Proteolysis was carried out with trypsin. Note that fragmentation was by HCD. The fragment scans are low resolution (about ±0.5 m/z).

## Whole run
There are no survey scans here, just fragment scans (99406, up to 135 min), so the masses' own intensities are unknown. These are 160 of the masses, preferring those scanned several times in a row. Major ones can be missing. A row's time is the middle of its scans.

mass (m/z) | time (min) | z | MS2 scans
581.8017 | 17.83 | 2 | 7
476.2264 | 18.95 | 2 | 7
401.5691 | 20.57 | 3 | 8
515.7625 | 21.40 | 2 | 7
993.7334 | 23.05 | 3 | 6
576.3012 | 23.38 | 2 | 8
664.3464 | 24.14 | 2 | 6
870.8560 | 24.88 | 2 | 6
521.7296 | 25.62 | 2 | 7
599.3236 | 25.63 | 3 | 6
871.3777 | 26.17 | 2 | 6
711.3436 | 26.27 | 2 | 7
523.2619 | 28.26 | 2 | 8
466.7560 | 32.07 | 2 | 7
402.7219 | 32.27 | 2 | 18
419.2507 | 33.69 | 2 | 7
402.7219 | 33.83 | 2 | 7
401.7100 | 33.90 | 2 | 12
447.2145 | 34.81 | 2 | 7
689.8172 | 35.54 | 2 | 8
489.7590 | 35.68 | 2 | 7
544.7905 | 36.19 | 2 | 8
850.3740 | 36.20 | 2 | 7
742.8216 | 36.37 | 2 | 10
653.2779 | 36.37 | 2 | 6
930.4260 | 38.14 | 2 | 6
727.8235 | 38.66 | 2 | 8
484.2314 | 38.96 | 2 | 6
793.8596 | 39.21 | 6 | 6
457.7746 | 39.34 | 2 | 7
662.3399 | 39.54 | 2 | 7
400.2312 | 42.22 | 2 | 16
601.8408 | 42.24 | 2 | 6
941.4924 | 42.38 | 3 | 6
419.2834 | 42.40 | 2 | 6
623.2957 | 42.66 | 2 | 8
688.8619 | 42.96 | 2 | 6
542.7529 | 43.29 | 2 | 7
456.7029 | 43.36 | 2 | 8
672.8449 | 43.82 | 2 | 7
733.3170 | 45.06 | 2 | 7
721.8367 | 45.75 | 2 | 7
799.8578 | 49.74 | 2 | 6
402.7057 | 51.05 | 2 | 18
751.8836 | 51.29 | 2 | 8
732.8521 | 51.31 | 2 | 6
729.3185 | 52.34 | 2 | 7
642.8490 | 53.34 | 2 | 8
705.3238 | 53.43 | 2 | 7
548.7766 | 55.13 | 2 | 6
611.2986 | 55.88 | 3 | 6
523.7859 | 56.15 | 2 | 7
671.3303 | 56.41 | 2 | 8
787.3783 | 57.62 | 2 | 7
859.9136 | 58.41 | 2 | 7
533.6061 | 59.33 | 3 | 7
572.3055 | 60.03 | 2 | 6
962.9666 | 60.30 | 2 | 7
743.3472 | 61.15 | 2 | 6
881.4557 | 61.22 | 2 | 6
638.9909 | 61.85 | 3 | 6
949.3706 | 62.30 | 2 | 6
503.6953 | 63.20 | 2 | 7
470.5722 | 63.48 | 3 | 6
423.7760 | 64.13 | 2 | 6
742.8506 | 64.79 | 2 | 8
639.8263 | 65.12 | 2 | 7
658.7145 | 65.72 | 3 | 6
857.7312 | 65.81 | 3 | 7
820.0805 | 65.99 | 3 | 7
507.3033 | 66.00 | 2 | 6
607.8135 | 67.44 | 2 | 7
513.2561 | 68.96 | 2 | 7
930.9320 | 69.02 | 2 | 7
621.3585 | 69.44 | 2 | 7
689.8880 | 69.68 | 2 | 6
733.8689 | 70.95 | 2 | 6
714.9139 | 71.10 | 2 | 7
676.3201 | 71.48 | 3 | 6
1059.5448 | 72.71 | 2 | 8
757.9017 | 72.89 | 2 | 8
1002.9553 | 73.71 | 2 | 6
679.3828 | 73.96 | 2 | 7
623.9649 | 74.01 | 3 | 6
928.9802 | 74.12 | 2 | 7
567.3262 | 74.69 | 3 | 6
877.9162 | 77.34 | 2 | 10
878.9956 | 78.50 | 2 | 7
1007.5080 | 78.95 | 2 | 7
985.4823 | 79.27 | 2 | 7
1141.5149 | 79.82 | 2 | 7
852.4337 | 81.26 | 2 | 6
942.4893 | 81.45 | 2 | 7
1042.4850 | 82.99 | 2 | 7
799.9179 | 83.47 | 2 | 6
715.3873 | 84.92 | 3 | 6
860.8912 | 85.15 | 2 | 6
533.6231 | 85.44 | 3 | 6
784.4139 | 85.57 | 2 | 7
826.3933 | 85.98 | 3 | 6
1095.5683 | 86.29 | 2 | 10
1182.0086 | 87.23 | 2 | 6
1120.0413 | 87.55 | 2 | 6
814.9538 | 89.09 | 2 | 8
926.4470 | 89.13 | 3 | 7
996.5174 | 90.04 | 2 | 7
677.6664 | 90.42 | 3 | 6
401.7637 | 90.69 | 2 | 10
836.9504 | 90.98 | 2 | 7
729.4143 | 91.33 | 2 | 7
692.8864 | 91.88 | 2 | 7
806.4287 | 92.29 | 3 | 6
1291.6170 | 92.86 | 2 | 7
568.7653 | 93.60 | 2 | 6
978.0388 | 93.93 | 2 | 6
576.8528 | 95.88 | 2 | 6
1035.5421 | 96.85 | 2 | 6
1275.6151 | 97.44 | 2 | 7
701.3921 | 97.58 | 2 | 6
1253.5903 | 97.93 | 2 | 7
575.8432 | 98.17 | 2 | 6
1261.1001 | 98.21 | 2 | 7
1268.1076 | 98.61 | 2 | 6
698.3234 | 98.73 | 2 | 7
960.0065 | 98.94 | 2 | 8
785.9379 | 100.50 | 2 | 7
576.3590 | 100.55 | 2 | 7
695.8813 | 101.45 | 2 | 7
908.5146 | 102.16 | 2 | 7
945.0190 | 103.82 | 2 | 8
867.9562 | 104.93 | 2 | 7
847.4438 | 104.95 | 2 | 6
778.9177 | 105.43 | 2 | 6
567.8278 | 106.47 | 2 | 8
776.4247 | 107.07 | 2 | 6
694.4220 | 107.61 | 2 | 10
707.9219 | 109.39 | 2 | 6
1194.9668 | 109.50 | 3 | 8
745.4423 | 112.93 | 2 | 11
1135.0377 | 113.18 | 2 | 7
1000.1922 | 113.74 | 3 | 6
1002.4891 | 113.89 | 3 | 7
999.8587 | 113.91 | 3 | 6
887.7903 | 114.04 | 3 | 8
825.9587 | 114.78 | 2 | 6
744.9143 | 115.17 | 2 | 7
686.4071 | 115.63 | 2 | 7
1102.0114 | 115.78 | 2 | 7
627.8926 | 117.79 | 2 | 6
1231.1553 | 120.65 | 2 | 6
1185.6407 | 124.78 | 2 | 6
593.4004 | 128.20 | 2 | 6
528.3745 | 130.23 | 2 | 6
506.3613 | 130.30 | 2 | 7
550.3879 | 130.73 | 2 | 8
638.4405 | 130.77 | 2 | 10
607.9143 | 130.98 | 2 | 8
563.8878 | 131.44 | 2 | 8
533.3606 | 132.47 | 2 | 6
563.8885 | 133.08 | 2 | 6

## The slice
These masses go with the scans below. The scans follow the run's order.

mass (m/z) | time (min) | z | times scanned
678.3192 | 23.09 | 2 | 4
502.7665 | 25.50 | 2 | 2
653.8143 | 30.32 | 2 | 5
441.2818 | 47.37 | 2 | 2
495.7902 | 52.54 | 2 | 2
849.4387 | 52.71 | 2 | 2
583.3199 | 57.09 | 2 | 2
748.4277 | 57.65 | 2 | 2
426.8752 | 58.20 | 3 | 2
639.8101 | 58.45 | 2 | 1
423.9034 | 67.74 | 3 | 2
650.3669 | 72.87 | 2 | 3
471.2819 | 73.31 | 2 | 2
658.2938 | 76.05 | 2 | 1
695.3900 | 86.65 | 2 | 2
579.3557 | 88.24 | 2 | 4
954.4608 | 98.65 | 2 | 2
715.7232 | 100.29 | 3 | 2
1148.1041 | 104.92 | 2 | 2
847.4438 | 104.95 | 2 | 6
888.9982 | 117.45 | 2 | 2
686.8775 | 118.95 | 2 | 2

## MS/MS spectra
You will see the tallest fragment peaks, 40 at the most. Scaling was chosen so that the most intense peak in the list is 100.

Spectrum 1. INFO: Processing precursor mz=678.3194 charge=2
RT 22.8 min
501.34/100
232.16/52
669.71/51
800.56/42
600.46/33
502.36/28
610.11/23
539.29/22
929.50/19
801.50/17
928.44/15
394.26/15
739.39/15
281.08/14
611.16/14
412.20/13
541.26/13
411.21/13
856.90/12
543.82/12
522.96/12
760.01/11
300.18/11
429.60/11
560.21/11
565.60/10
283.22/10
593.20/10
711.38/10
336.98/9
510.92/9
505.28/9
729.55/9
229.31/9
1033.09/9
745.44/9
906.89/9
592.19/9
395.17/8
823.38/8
Sequences that fit:
1. QGNQQAEVPGDGR - 99%
Annotated peaks: {"y2+": 232.16, "b3-NH3+": 283.22, "b3+": 300.18, "b4-NH3+": 411.21, "y5+": 501.34, "y5+ isotope": 502.36, "b5-NH3+": 539.29, "y6+": 600.46, "prec-H2O++": 669.71, "y7-H2O+": 711.38, "y7+": 729.55, "b7-NH3+": 739.39, "y8+": 800.56, "y8+ isotope": 801.50, "y9+": 928.44}

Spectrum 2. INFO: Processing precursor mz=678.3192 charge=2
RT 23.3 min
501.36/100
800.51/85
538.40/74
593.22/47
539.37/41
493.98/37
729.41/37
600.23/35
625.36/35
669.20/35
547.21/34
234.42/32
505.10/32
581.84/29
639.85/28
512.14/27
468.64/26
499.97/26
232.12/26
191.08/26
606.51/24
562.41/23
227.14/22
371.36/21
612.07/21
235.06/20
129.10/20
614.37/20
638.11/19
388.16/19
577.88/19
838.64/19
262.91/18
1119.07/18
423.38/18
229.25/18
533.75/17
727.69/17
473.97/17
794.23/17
Same precursor as scan 1. Shared peaks include that scan's y2+, y5+, y6+, y7+ and y8+.
Sequences that fit:
1. QGNQQAEVPGDGR - 99%
Annotated peaks: {"y2+": 232.12, "y5+": 501.36, "b5-H2O+": 538.40, "y6+": 600.23, "y12++": 614.37, "prec-H2O++": 669.20, "y7+": 729.41, "y8+": 800.51}

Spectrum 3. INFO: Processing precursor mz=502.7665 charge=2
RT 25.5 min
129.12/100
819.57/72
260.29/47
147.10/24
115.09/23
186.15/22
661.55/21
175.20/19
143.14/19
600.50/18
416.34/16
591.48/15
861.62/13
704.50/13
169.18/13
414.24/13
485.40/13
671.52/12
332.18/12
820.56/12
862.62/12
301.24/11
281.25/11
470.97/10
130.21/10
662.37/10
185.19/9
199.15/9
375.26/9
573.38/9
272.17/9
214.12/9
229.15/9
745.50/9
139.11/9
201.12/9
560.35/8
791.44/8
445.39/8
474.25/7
Sequences that fit:
1. GKDLSEDLK - 99%
Annotated peaks: {"y1-H2O+": 129.12, "y1+": 147.10, "b2-NH3+": 169.18, "b2+": 186.15, "y2+": 260.29, "b3+": 301.24, "y3+": 375.26, "b4+": 414.24, "y8++": 474.25, "y5-H2O+": 573.38, "y5+": 591.48, "y6+": 704.50, "b7+": 745.50, "y7+": 819.57, "y7+ isotope": 820.56}

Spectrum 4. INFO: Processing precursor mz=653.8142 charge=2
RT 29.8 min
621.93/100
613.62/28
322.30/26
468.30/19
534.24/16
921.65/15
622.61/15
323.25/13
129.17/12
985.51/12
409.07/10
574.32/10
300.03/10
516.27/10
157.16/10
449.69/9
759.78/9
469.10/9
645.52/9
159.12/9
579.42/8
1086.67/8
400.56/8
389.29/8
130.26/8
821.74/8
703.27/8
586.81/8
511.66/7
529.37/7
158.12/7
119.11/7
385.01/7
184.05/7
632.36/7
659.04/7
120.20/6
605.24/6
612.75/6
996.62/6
Sequences that fit:
1. RPVDM(+15.99)SGPEFR - 90%
Annotated peaks: {"a1+": 129.17, "y1-H2O+": 157.16, "y2+": 322.30, "b4+": 468.30, "y5+": 605.24, "b9+": 985.51}

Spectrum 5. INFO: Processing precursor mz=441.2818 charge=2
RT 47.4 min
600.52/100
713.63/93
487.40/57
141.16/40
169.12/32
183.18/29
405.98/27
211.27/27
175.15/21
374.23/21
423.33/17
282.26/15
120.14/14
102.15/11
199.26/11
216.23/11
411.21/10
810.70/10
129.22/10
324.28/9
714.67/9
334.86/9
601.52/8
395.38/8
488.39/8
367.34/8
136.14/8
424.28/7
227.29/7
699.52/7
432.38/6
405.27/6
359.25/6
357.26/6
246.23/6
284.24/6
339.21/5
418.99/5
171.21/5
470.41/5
Sequences that fit:
1. APLLIQAR - 99%
Annotated peaks: {"a2+": 141.16, "b2+": 169.12, "y1+": 175.15, "y2+": 246.23, "b3+": 282.26, "a4+": 367.34, "y3+": 374.23, "b4+": 395.38, "y7++": 405.98, "prec-H2O++": 432.38, "y4-NH3+": 470.41, "y4+": 487.40, "y4+ isotope": 488.39, "y5+": 600.52, "y5+ isotope": 601.52, "y6+": 713.63, "y6+ isotope": 714.67, "y7+": 810.70}

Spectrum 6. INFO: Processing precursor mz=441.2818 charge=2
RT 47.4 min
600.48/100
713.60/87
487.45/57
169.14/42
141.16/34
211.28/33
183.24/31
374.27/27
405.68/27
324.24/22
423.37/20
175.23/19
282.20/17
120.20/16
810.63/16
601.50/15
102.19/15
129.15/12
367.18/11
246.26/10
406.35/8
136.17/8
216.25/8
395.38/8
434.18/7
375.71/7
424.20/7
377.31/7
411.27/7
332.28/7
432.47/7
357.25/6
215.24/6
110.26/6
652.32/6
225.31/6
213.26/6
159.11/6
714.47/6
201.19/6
Same precursor as scan 5 and at about the same time. The peaks in common include scan 5's b4+, y1+, y2+, y3+, y4+, y5+, y6+ and y7+.
Sequences that fit:
1. APLLIQAR - 99%
Annotated peaks: {"a2+": 141.16, "b2+": 169.14, "y1+": 175.23, "y2+": 246.26, "b3+": 282.20, "y3+": 374.27, "b4-H2O+": 377.31, "b4+": 395.38, "prec-H2O++": 432.47, "y4+": 487.45, "y5+": 600.48, "y5+ isotope": 601.50, "y6+": 713.60, "y6+ isotope": 714.47, "y7+": 810.63}

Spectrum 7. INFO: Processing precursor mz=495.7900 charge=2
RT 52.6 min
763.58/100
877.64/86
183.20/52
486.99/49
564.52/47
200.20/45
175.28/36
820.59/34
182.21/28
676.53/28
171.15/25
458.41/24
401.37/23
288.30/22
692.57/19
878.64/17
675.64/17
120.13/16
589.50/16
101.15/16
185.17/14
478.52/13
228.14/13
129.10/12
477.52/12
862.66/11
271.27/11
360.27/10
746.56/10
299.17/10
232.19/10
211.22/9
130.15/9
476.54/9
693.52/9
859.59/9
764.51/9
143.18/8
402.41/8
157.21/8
Sequences that fit:
1. QVAQYLIR - 99%
Annotated peaks: {"a1+": 101.15, "y1-H2O+": 157.21, "y1+": 175.28, "a2+": 200.20, "b2-NH3+": 211.22, "b2+": 228.14, "a3+ or y2-NH3+": 271.27, "y2+": 288.30, "b3+": 299.17, "y3+": 401.37, "y3+ isotope": 402.41, "prec-H2O++": 486.99, "y4+": 564.52, "y5+": 692.57, "y5+ isotope": 693.52, "y6-NH3+": 746.56, "y6+": 763.58, "y6+ isotope": 764.51, "y7+": 862.66}

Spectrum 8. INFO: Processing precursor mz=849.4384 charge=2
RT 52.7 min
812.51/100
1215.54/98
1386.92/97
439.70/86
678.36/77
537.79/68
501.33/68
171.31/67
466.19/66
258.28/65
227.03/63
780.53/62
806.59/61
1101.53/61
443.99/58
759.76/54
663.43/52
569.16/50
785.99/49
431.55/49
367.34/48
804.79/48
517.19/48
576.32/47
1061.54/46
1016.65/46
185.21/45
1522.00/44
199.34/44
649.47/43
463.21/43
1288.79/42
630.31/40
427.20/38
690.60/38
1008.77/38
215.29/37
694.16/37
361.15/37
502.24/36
Sequences that fit:
1. VVLPEVQTQQDDAQK - 90%
Annotated peaks: {"a2+": 171.31, "b2+": 199.34, "y5+": 576.32, "y12++": 694.16, "y9+": 1061.54, "y12+": 1386.92}

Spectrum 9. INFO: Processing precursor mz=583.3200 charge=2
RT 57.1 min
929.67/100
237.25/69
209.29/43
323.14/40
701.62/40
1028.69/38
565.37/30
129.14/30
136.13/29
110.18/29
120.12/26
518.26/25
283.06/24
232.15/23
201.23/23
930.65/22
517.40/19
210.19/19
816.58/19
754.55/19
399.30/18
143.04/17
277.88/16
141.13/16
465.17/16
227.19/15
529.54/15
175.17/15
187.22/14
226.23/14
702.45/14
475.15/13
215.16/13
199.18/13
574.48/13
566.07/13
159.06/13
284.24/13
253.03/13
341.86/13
Sequences that fit:
1. HVLDALVADGR - 99%
Annotated peaks: {"y1+": 175.17, "a2+": 209.29, "y2-NH3+": 215.16, "y2+": 232.15, "b2+": 237.25, "b4+": 465.17, "y5+": 517.40, "b5-H2O+": 518.26, "prec-H2O++": 574.48, "y7+": 701.62, "y7+ isotope": 702.45, "y8+": 816.58, "y9+": 929.67, "y9+ isotope": 930.65, "y10+": 1028.69}

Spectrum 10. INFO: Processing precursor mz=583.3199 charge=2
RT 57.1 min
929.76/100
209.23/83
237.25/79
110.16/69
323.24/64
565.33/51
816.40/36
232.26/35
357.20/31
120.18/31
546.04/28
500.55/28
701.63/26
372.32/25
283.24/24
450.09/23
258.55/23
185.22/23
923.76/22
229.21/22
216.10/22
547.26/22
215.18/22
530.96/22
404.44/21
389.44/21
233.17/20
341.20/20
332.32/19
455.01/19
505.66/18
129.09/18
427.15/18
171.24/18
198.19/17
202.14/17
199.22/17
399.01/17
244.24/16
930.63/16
The same precursor as scan 9 and at about the same time. Shared peaks include scan 9's b2+, y2+, y7+, y8+ and y9+.
Sequences that fit:
1. HVLDALVADGR - 90%
Annotated peaks: {"a2+": 209.23, "y2-NH3+": 215.18, "y2+": 232.26, "b2+": 237.25, "b3-H2O+": 332.32, "y7+": 701.63, "y8+": 816.40, "y9+": 929.76, "y9+ isotope": 930.63}

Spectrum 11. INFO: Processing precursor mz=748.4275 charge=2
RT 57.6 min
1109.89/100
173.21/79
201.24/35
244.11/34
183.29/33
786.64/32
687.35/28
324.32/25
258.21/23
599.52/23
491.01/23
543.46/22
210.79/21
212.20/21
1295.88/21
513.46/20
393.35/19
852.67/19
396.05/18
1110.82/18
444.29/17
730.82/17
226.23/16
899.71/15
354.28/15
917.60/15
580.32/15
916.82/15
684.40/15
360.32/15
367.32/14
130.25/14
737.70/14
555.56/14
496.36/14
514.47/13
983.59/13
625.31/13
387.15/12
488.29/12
Sequences that fit:
1. TVGEPIIVAQNVQK - 99%
Annotated peaks: {"y1-NH3+": 130.25, "a2+": 173.21, "b2-H2O+": 183.29, "b2+": 201.24, "b3+": 258.21, "b4+": 387.15, "y4+": 488.29, "y10++": 555.56, "y5-NH3+": 599.52, "y6+": 687.35, "y7+": 786.64, "a9+": 852.67, "y8+": 899.71, "y10+": 1109.89, "y10+ isotope": 1110.82, "y12+": 1295.88}

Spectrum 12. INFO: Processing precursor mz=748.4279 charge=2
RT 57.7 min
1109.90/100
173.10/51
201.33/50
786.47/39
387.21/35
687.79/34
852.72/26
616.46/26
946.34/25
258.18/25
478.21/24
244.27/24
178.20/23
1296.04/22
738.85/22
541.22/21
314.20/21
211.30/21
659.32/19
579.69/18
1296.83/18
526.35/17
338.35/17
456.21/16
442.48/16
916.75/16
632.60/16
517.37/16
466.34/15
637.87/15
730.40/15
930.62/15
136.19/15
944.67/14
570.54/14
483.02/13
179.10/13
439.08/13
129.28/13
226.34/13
Same precursor as scan 11 and at about the same time. Recurring here: that scan's b2+, b3+, b4+, y6+, y7+, y10+ and y12+.
Sequences that fit:
1. TVGEPIIVAQNVQK - 90%
Annotated peaks: {"y1-H2O+": 129.28, "a2+": 173.10, "b2+": 201.33, "b3+": 258.18, "b4+": 387.21, "b5-H2O+": 466.34, "y5+": 616.46, "y6+": 687.79, "y7+": 786.47, "y10+": 1109.90, "y12+": 1296.04}

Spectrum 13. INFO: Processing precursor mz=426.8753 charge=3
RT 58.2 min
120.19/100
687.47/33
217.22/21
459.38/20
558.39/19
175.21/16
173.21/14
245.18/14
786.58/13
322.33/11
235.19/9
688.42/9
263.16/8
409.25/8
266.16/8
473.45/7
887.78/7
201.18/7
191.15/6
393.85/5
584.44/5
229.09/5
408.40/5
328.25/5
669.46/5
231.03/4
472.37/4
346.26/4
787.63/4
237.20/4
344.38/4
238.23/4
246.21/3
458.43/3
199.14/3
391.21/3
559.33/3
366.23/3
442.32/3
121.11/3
Sequences that fit:
1. FDETVEVHFR - 99%
Annotated peaks: {"immonium F": 120.19, "y1+": 175.21, "a2+": 235.19, "b2-H2O+": 245.18, "b2+": 263.16, "y2+": 322.33, "y5++": 344.38, "y6++": 393.85, "y3-NH3+": 442.32, "y3+": 459.38, "y4+": 558.39, "y4+ isotope": 559.33, "y5-H2O+": 669.46, "y5+": 687.47, "y5+ isotope": 688.42, "y6+": 786.58, "y6+ isotope": 787.63}

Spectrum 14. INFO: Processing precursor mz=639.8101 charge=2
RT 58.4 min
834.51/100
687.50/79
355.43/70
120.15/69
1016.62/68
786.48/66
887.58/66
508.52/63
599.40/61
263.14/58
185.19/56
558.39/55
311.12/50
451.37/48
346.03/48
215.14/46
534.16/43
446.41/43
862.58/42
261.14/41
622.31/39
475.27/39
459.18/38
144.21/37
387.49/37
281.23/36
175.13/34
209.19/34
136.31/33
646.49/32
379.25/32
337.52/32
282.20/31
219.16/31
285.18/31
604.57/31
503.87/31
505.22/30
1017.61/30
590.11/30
Same neutral mass as scan 13, at another charge and at about the same time. Recurring here: that scan's b2+, y1+, y3+, y4+, y5+ and y6+.
Sequences that fit:
1. FDETVEVHFR - 99%
Annotated peaks: {"y1+": 175.13, "b2+": 263.14, "y3+": 459.18, "b4-H2O+": 475.27, "y4+": 558.39, "y5+": 687.50, "y6+": 786.48, "y7+": 887.58, "y8+": 1016.62, "y8+ isotope": 1017.61}

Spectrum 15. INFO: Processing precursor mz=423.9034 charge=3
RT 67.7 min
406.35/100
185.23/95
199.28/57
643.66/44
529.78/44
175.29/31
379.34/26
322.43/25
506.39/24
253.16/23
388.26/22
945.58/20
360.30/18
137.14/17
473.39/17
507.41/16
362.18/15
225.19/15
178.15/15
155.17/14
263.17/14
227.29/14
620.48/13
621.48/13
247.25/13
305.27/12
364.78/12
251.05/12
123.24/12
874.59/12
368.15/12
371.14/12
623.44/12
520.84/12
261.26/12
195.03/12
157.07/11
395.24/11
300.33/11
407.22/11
Sequences that fit:
1. VLLADDHALFR - 99%
Annotated peaks: {"y1+": 175.29, "a2+": 185.23, "b4++": 199.28, "y2-NH3+ or b6-H2O++": 305.27, "y2+ or y5++": 322.43, "b4-H2O+": 379.34, "y4+": 506.39, "y5+": 643.66}

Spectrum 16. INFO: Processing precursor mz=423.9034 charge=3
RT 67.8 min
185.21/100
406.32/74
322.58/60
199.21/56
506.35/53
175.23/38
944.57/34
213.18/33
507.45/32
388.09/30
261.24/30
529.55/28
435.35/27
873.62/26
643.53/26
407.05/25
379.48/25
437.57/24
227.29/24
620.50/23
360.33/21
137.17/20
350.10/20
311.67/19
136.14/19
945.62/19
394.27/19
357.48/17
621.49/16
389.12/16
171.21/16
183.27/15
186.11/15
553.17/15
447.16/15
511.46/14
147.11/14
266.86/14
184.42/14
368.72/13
Same precursor as scan 15 and at about the same time. Recurring here: that scan's b4++, y1+, y4+ and y5+.
Sequences that fit:
1. VLLADDHALFR - 99%
Annotated peaks: {"y1+": 175.23, "a2+": 185.21, "b4++": 199.21, "b2+": 213.18, "y5++": 322.58, "y3+": 435.35, "y7++": 437.57, "y4+": 506.35, "y9++": 529.55, "y5+": 643.53, "y7+": 873.62, "y8+": 944.57, "y8+ isotope": 945.62}

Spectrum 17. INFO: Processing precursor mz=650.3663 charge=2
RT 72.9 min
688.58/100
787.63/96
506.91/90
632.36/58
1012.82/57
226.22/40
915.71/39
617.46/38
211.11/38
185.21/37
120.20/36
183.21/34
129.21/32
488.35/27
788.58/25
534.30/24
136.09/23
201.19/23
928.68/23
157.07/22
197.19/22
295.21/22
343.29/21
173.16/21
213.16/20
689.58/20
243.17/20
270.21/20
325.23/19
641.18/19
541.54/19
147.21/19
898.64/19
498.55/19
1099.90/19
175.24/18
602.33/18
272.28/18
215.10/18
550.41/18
Sequences that fit:
1. LSSPQVAEILSR - 99%
Annotated peaks: {"a2+": 173.16, "y1+": 175.24, "b2-H2O+": 183.21, "b2+": 201.19, "b3-H2O+": 270.21, "y4+": 488.35, "y9++": 506.91, "y10-H2O++": 541.54, "y10++": 550.41, "y5+": 617.46, "y6+": 688.58, "y6+ isotope": 689.58, "y7+": 787.63, "y7+ isotope": 788.58, "y8-NH3+": 898.64, "y8+": 915.71, "y9+": 1012.82, "y10+": 1099.90}

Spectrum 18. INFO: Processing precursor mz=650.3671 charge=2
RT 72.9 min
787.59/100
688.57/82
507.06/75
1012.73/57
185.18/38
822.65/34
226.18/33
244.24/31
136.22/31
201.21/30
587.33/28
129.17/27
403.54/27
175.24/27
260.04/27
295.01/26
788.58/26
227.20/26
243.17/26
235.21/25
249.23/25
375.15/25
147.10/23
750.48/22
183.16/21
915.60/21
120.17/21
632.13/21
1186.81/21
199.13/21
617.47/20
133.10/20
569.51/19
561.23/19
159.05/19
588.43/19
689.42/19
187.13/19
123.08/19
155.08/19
The same precursor as scan 17 and at about the same time. Shared peaks include scan 17's b2+, y1+, y5+, y6+, y7+, y8+, y9+ and y9++.
Sequences that fit:
1. LSSPQVAEILSR - 99%
Annotated peaks: {"y1+": 175.24, "b2-H2O+": 183.16, "b2+": 201.21, "y2-H2O+": 244.24, "y9++": 507.06, "y5+": 617.47, "y6+": 688.57, "y6+ isotope": 689.42, "y7+": 787.59, "y7+ isotope": 788.58, "y8+": 915.60, "y9+": 1012.73, "y11+": 1186.81}

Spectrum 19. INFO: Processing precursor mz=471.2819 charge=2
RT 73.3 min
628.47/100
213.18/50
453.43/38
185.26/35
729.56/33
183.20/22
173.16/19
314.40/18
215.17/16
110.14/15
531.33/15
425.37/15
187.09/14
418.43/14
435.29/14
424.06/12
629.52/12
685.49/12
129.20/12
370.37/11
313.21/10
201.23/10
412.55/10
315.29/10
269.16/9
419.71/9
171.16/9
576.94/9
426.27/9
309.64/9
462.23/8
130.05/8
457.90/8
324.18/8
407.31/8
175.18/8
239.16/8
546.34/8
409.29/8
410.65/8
Sequences that fit:
1. VLTPLGWR - 99%
Annotated peaks: {"y1+": 175.18, "a2+": 185.26, "b2+": 213.18, "b3+": 314.40, "y3+": 418.43, "prec-H2O++": 462.23, "y4+": 531.33, "y5+": 628.47, "y5+ isotope": 629.52, "y6+": 729.56}

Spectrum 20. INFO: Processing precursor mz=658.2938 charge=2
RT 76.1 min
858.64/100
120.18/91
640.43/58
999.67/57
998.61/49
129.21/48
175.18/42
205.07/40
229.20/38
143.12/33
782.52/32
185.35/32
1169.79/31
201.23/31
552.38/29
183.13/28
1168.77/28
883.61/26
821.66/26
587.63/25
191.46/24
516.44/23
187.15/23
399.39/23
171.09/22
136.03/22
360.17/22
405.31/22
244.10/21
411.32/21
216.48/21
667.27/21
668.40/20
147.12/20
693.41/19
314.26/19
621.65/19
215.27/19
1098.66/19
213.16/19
Sequences that fit:
1. FGLDTDDFTER - 99%
Annotated peaks: {"y1+": 175.18, "b2-H2O+": 187.15, "b2+": 205.07, "y3+": 405.31, "b5-H2O+": 516.44, "y4+": 552.38, "y5+": 667.27, "y6+": 782.52, "y7+": 883.61, "y8+": 998.61, "y10+": 1168.77}

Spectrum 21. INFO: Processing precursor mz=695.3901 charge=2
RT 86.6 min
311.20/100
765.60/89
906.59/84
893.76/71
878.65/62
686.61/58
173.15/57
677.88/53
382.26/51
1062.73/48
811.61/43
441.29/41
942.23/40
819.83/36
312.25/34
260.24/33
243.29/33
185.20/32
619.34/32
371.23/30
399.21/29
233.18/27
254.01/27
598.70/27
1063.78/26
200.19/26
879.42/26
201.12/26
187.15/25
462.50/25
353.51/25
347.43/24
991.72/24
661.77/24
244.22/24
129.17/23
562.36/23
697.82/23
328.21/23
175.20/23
Sequences that fit:
1. QAQALLGFVDTVK - 99%
Annotated peaks: {"y1-H2O+": 129.17, "b2+": 200.19, "b3-NH3+": 311.20, "b3+": 328.21, "y3+": 347.43, "a4+": 371.23, "b4-NH3+": 382.26, "b4+": 399.21, "y4+": 462.50, "prec-H2O++": 686.61, "y7+": 765.60, "b8-H2O+": 811.61, "y8+": 878.65, "y9+": 991.72, "y10+": 1062.73, "y10+ isotope": 1063.78}

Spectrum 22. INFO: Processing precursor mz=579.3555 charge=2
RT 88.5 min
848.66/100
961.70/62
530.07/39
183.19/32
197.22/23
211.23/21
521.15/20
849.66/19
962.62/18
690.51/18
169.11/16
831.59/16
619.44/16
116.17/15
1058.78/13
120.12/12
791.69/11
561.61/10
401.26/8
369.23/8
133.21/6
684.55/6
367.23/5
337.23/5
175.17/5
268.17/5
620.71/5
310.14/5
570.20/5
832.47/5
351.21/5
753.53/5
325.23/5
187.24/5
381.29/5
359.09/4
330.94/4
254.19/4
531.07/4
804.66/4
Sequences that fit:
1. VPLGTAAFLLR - 99%
Annotated peaks: {"immonium F": 120.12, "a2+": 169.11, "y1+": 175.17, "b2+": 197.22, "b4+": 367.23, "y3+": 401.26, "y10-H2O++ or b6-H2O+": 521.15, "y10++": 530.07, "y5+": 619.44, "y6+": 690.51, "y7+": 791.69, "y8-NH3+": 831.59, "y8-NH3+ isotope": 832.47, "y8+": 848.66, "y8+ isotope": 849.66, "y9+": 961.70, "y9+ isotope": 962.62, "y10+": 1058.78}

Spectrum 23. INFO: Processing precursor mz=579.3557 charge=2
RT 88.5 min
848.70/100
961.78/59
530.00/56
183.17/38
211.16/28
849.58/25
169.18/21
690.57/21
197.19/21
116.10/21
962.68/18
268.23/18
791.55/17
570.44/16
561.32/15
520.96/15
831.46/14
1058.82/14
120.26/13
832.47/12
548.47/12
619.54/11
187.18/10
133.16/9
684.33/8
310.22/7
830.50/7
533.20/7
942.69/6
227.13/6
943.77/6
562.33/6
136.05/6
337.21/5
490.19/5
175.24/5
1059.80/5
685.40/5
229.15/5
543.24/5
The same precursor as scan 22 and at about the same time. The peaks in common include scan 22's y1+, y5+, y6+, y7+, y8+, y9+, y10+ and y10++.
Sequences that fit:
1. VPLGTAAFLLR - 99%
Annotated peaks: {"immonium F": 120.26, "a2+": 169.18, "y1+": 175.24, "b2+": 197.19, "y10-H2O++": 520.96, "y10++": 530.00, "y4+": 548.47, "prec-H2O++": 570.44, "y5+": 619.54, "y6+": 690.57, "y7+": 791.55, "y8-H2O+": 830.50, "y8-NH3+": 831.46, "y8+": 848.70, "y8+ isotope": 849.58, "y9+": 961.78, "y9+ isotope": 962.68, "y10+": 1058.82, "y10+ isotope": 1059.80}

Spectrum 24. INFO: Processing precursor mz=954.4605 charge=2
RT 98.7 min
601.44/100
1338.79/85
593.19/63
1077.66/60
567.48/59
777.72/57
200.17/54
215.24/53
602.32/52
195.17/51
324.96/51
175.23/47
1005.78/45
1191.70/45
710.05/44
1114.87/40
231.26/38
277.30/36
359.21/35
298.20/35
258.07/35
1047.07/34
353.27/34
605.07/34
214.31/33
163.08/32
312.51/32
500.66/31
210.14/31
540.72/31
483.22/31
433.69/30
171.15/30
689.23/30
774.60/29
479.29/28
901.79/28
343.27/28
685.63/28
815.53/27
Sequences that fit:
1. QVLDNFNFDVDPELSR - 90%
Annotated peaks: {"y1+": 175.23, "a2+": 200.17, "b2-H2O+": 210.14, "y5+": 601.44, "y5+ isotope": 602.32, "y7+": 815.53, "y9+": 1077.66, "y10+": 1191.70, "y11+": 1338.79}

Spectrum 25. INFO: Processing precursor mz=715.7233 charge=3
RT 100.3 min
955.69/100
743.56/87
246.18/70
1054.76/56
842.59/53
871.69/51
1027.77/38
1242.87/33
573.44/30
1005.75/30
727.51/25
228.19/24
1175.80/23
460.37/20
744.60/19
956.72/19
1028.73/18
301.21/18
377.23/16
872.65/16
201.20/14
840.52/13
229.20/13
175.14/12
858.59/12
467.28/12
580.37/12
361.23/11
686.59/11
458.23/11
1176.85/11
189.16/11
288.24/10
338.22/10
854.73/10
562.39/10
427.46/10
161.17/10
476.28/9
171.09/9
Sequences that fit:
1. DLSKPDTTFIGVQGLLVDAR - 99%
Annotated peaks: {"y1+": 175.14, "a2+": 201.20, "y2-H2O+": 228.19, "y2+": 246.18, "a3+": 288.24, "y3+": 361.23, "b4-NH3+ or y8-H2O++": 427.46, "y4+": 460.37, "y5+": 573.44, "y6+": 686.59, "y7+": 743.56, "y7+ isotope": 744.60, "b8-H2O+": 840.52, "y16-H2O++": 842.59, "y8-NH3+": 854.73, "b8+": 858.59, "y8+": 871.69, "y8+ isotope": 872.65, "b9+": 1005.75, "y10+": 1027.77, "y10+ isotope": 1028.73, "b11+": 1175.80, "b11+ isotope": 1176.85}

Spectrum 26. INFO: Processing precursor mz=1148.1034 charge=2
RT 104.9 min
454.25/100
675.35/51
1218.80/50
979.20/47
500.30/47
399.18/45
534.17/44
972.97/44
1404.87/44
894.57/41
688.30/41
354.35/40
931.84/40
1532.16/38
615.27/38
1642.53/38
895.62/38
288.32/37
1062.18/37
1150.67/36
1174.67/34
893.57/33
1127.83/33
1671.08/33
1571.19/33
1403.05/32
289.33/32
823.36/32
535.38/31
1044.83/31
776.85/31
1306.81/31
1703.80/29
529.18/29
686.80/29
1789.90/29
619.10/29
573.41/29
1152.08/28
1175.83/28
Sequences that fit:
1. TAPLQDPAVLAFVGATPAEVGDR - 60%
Annotated peaks: {"b9+": 893.57, "y21++": 1062.18, "y12+": 1218.80, "y14+": 1403.05, "b18-NH3+": 1703.80}

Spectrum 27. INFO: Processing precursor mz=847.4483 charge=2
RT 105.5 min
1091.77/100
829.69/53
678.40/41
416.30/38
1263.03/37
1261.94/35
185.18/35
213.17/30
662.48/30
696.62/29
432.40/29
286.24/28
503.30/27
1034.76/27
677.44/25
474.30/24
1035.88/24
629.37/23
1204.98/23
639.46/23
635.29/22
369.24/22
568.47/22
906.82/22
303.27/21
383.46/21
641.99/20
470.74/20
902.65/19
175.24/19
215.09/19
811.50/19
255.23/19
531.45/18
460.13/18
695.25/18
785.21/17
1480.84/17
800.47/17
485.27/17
Sequences that fit:
1. VDAFGLGGADLYVIAGR - 99%
Annotated peaks: {"y1+": 175.24, "b2+": 215.09, "b3+": 286.24, "y3+": 303.27, "y4+": 416.30, "y6+": 678.40, "y8+": 906.82, "y10+": 1034.76, "y11+": 1091.77, "y12+": 1204.98, "y13+": 1261.94}

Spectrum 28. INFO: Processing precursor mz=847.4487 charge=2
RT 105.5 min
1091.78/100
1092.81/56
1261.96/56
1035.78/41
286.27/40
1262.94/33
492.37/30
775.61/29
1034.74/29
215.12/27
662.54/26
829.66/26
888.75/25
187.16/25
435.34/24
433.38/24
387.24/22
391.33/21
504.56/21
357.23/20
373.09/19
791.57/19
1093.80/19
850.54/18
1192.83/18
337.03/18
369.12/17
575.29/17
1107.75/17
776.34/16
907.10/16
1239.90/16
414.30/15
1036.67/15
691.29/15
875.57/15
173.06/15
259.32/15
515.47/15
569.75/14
The same precursor as scan 27 and at about the same time. Shared peaks include scan 27's b2+, b3+, y10+, y11+ and y13+.
Sequences that fit:
1. VDAFGLGGADLYVIAGR - 90%
Annotated peaks: {"a2+": 187.16, "b2+": 215.12, "b3+": 286.27, "b4+": 433.38, "y5+": 515.47, "y7+": 791.57, "a10+": 875.57, "y10+": 1034.74, "y11+": 1091.78, "y11+ isotope": 1092.81, "y13+": 1261.96, "y13+ isotope": 1262.94}

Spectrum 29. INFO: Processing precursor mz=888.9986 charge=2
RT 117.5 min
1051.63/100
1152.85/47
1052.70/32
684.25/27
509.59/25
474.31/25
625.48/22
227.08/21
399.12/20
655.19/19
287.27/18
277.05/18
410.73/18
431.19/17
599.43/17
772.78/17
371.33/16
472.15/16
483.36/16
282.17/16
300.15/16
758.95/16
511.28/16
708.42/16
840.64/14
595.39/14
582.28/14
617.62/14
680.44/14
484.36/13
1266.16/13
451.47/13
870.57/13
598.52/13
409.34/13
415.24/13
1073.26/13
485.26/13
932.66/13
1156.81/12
Sequences that fit:
1. LGEVLLTPYGGLFELR - 90%
Annotated peaks: {"b3-H2O+": 282.17, "b3+": 300.15, "a4+": 371.33, "b4+": 399.12, "b6+": 625.48, "b7-H2O+": 708.42, "y9+": 1051.63, "y9+ isotope": 1052.70, "y10+": 1152.85}

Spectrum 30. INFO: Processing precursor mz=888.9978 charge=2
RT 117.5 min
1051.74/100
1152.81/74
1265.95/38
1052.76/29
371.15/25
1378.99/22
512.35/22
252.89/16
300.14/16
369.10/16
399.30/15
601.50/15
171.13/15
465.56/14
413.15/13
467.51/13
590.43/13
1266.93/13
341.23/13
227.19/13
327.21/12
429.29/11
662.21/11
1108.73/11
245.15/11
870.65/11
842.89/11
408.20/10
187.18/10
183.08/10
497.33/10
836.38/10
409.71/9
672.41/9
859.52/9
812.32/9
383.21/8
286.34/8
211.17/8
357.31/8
The same precursor as scan 29 and at about the same time. Recurring here: scan 29's b3+, b4+, y9+ and y10+.
Sequences that fit:
1. LGEVLLTPYGGLFELR - 90%
Annotated peaks: {"b2+": 171.13, "b3+": 300.14, "b4+": 399.30, "b5+": 512.35, "y9+": 1051.74, "y9+ isotope": 1052.76, "y10+": 1152.81, "y11+": 1265.95, "y11+ isotope": 1266.93, "y12+": 1378.99}

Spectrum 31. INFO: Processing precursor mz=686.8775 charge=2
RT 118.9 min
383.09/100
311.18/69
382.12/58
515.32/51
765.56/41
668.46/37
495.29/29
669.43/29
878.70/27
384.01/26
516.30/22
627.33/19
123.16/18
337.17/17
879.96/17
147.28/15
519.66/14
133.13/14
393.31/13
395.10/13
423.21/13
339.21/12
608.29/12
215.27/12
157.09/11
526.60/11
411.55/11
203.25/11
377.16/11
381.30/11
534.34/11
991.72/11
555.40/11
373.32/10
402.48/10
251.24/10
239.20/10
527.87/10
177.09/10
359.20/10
Relative to scan 21, this peptide measures about 17.03 Da lighter. The peaks in common include that scan's y7+, y8+ and y9+. Shifted by that mass: that scan's b3+ to 311.18, b4+ to 382.12.
Sequences that fit:
1. (-17.03)-QAQALLGFVDTVK - 90%
Annotated peaks: {"y1+": 147.28, "b3+": 311.18, "b4+": 382.12, "y7++": 383.09, "b5+": 495.29, "b6+": 608.29, "y7+": 765.56, "y8+": 878.70, "y9+": 991.72}

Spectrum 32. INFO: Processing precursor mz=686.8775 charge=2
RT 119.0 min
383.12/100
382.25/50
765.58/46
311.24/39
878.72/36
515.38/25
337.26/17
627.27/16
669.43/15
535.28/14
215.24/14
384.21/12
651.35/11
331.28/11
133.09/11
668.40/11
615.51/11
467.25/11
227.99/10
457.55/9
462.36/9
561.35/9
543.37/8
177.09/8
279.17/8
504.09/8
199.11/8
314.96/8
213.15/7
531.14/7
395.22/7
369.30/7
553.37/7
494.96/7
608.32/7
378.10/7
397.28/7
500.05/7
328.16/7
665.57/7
The same precursor as scan 31 and at about the same time. Shared peaks include scan 31's b3+, b4+, b6+, y7+, y7++ and y8+.
Sequences that fit:
1. (-17.03)-QAQALLGFVDTVK - 99%
Annotated peaks: {"b3+": 311.24, "b4+": 382.25, "y7++": 383.12, "y4+": 462.36, "a5+": 467.25, "y5-H2O+": 543.37, "y5+": 561.35, "b6+": 608.32, "b7+": 665.57, "y7+": 765.58, "y8+": 878.72}

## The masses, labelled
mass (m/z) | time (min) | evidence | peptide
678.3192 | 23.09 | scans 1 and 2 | QGNQQAEVPGDGR
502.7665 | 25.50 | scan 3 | GKDLSEDLK
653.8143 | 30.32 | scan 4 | RPVDM(+15.99)SGPEFR
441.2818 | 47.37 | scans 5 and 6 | APLLIQAR
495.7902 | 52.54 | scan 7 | QVAQYLIR
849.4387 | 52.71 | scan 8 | VVLPEVQTQQDDAQK
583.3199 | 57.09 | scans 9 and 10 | HVLDALVADGR
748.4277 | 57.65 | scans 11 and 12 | TVGEPIIVAQNVQK
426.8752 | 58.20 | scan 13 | FDETVEVHFR
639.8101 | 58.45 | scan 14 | FDETVEVHFR
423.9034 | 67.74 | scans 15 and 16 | VLLADDHALFR
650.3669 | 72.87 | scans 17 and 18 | LSSPQVAEILSR
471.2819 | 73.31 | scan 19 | VLTPLGWR
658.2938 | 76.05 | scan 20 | FGLDTDDFTER
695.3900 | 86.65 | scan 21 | QAQALLGFVDTVK
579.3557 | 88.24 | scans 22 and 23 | VPLGTAAFLLR
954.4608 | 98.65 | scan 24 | QVLDNFNFDVDPELSR
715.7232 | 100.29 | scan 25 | DLSKPDTTFIGVQGLLVDAR
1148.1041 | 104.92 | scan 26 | TAPLQDPAVLAFVGATPAEVGDR (uncertain)
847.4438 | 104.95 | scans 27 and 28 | VDAFGLGGADLYVIAGR
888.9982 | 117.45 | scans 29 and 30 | LGEVLLTPYGGLFELR
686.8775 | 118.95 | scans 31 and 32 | (-17.03)-QAQALLGFVDTVK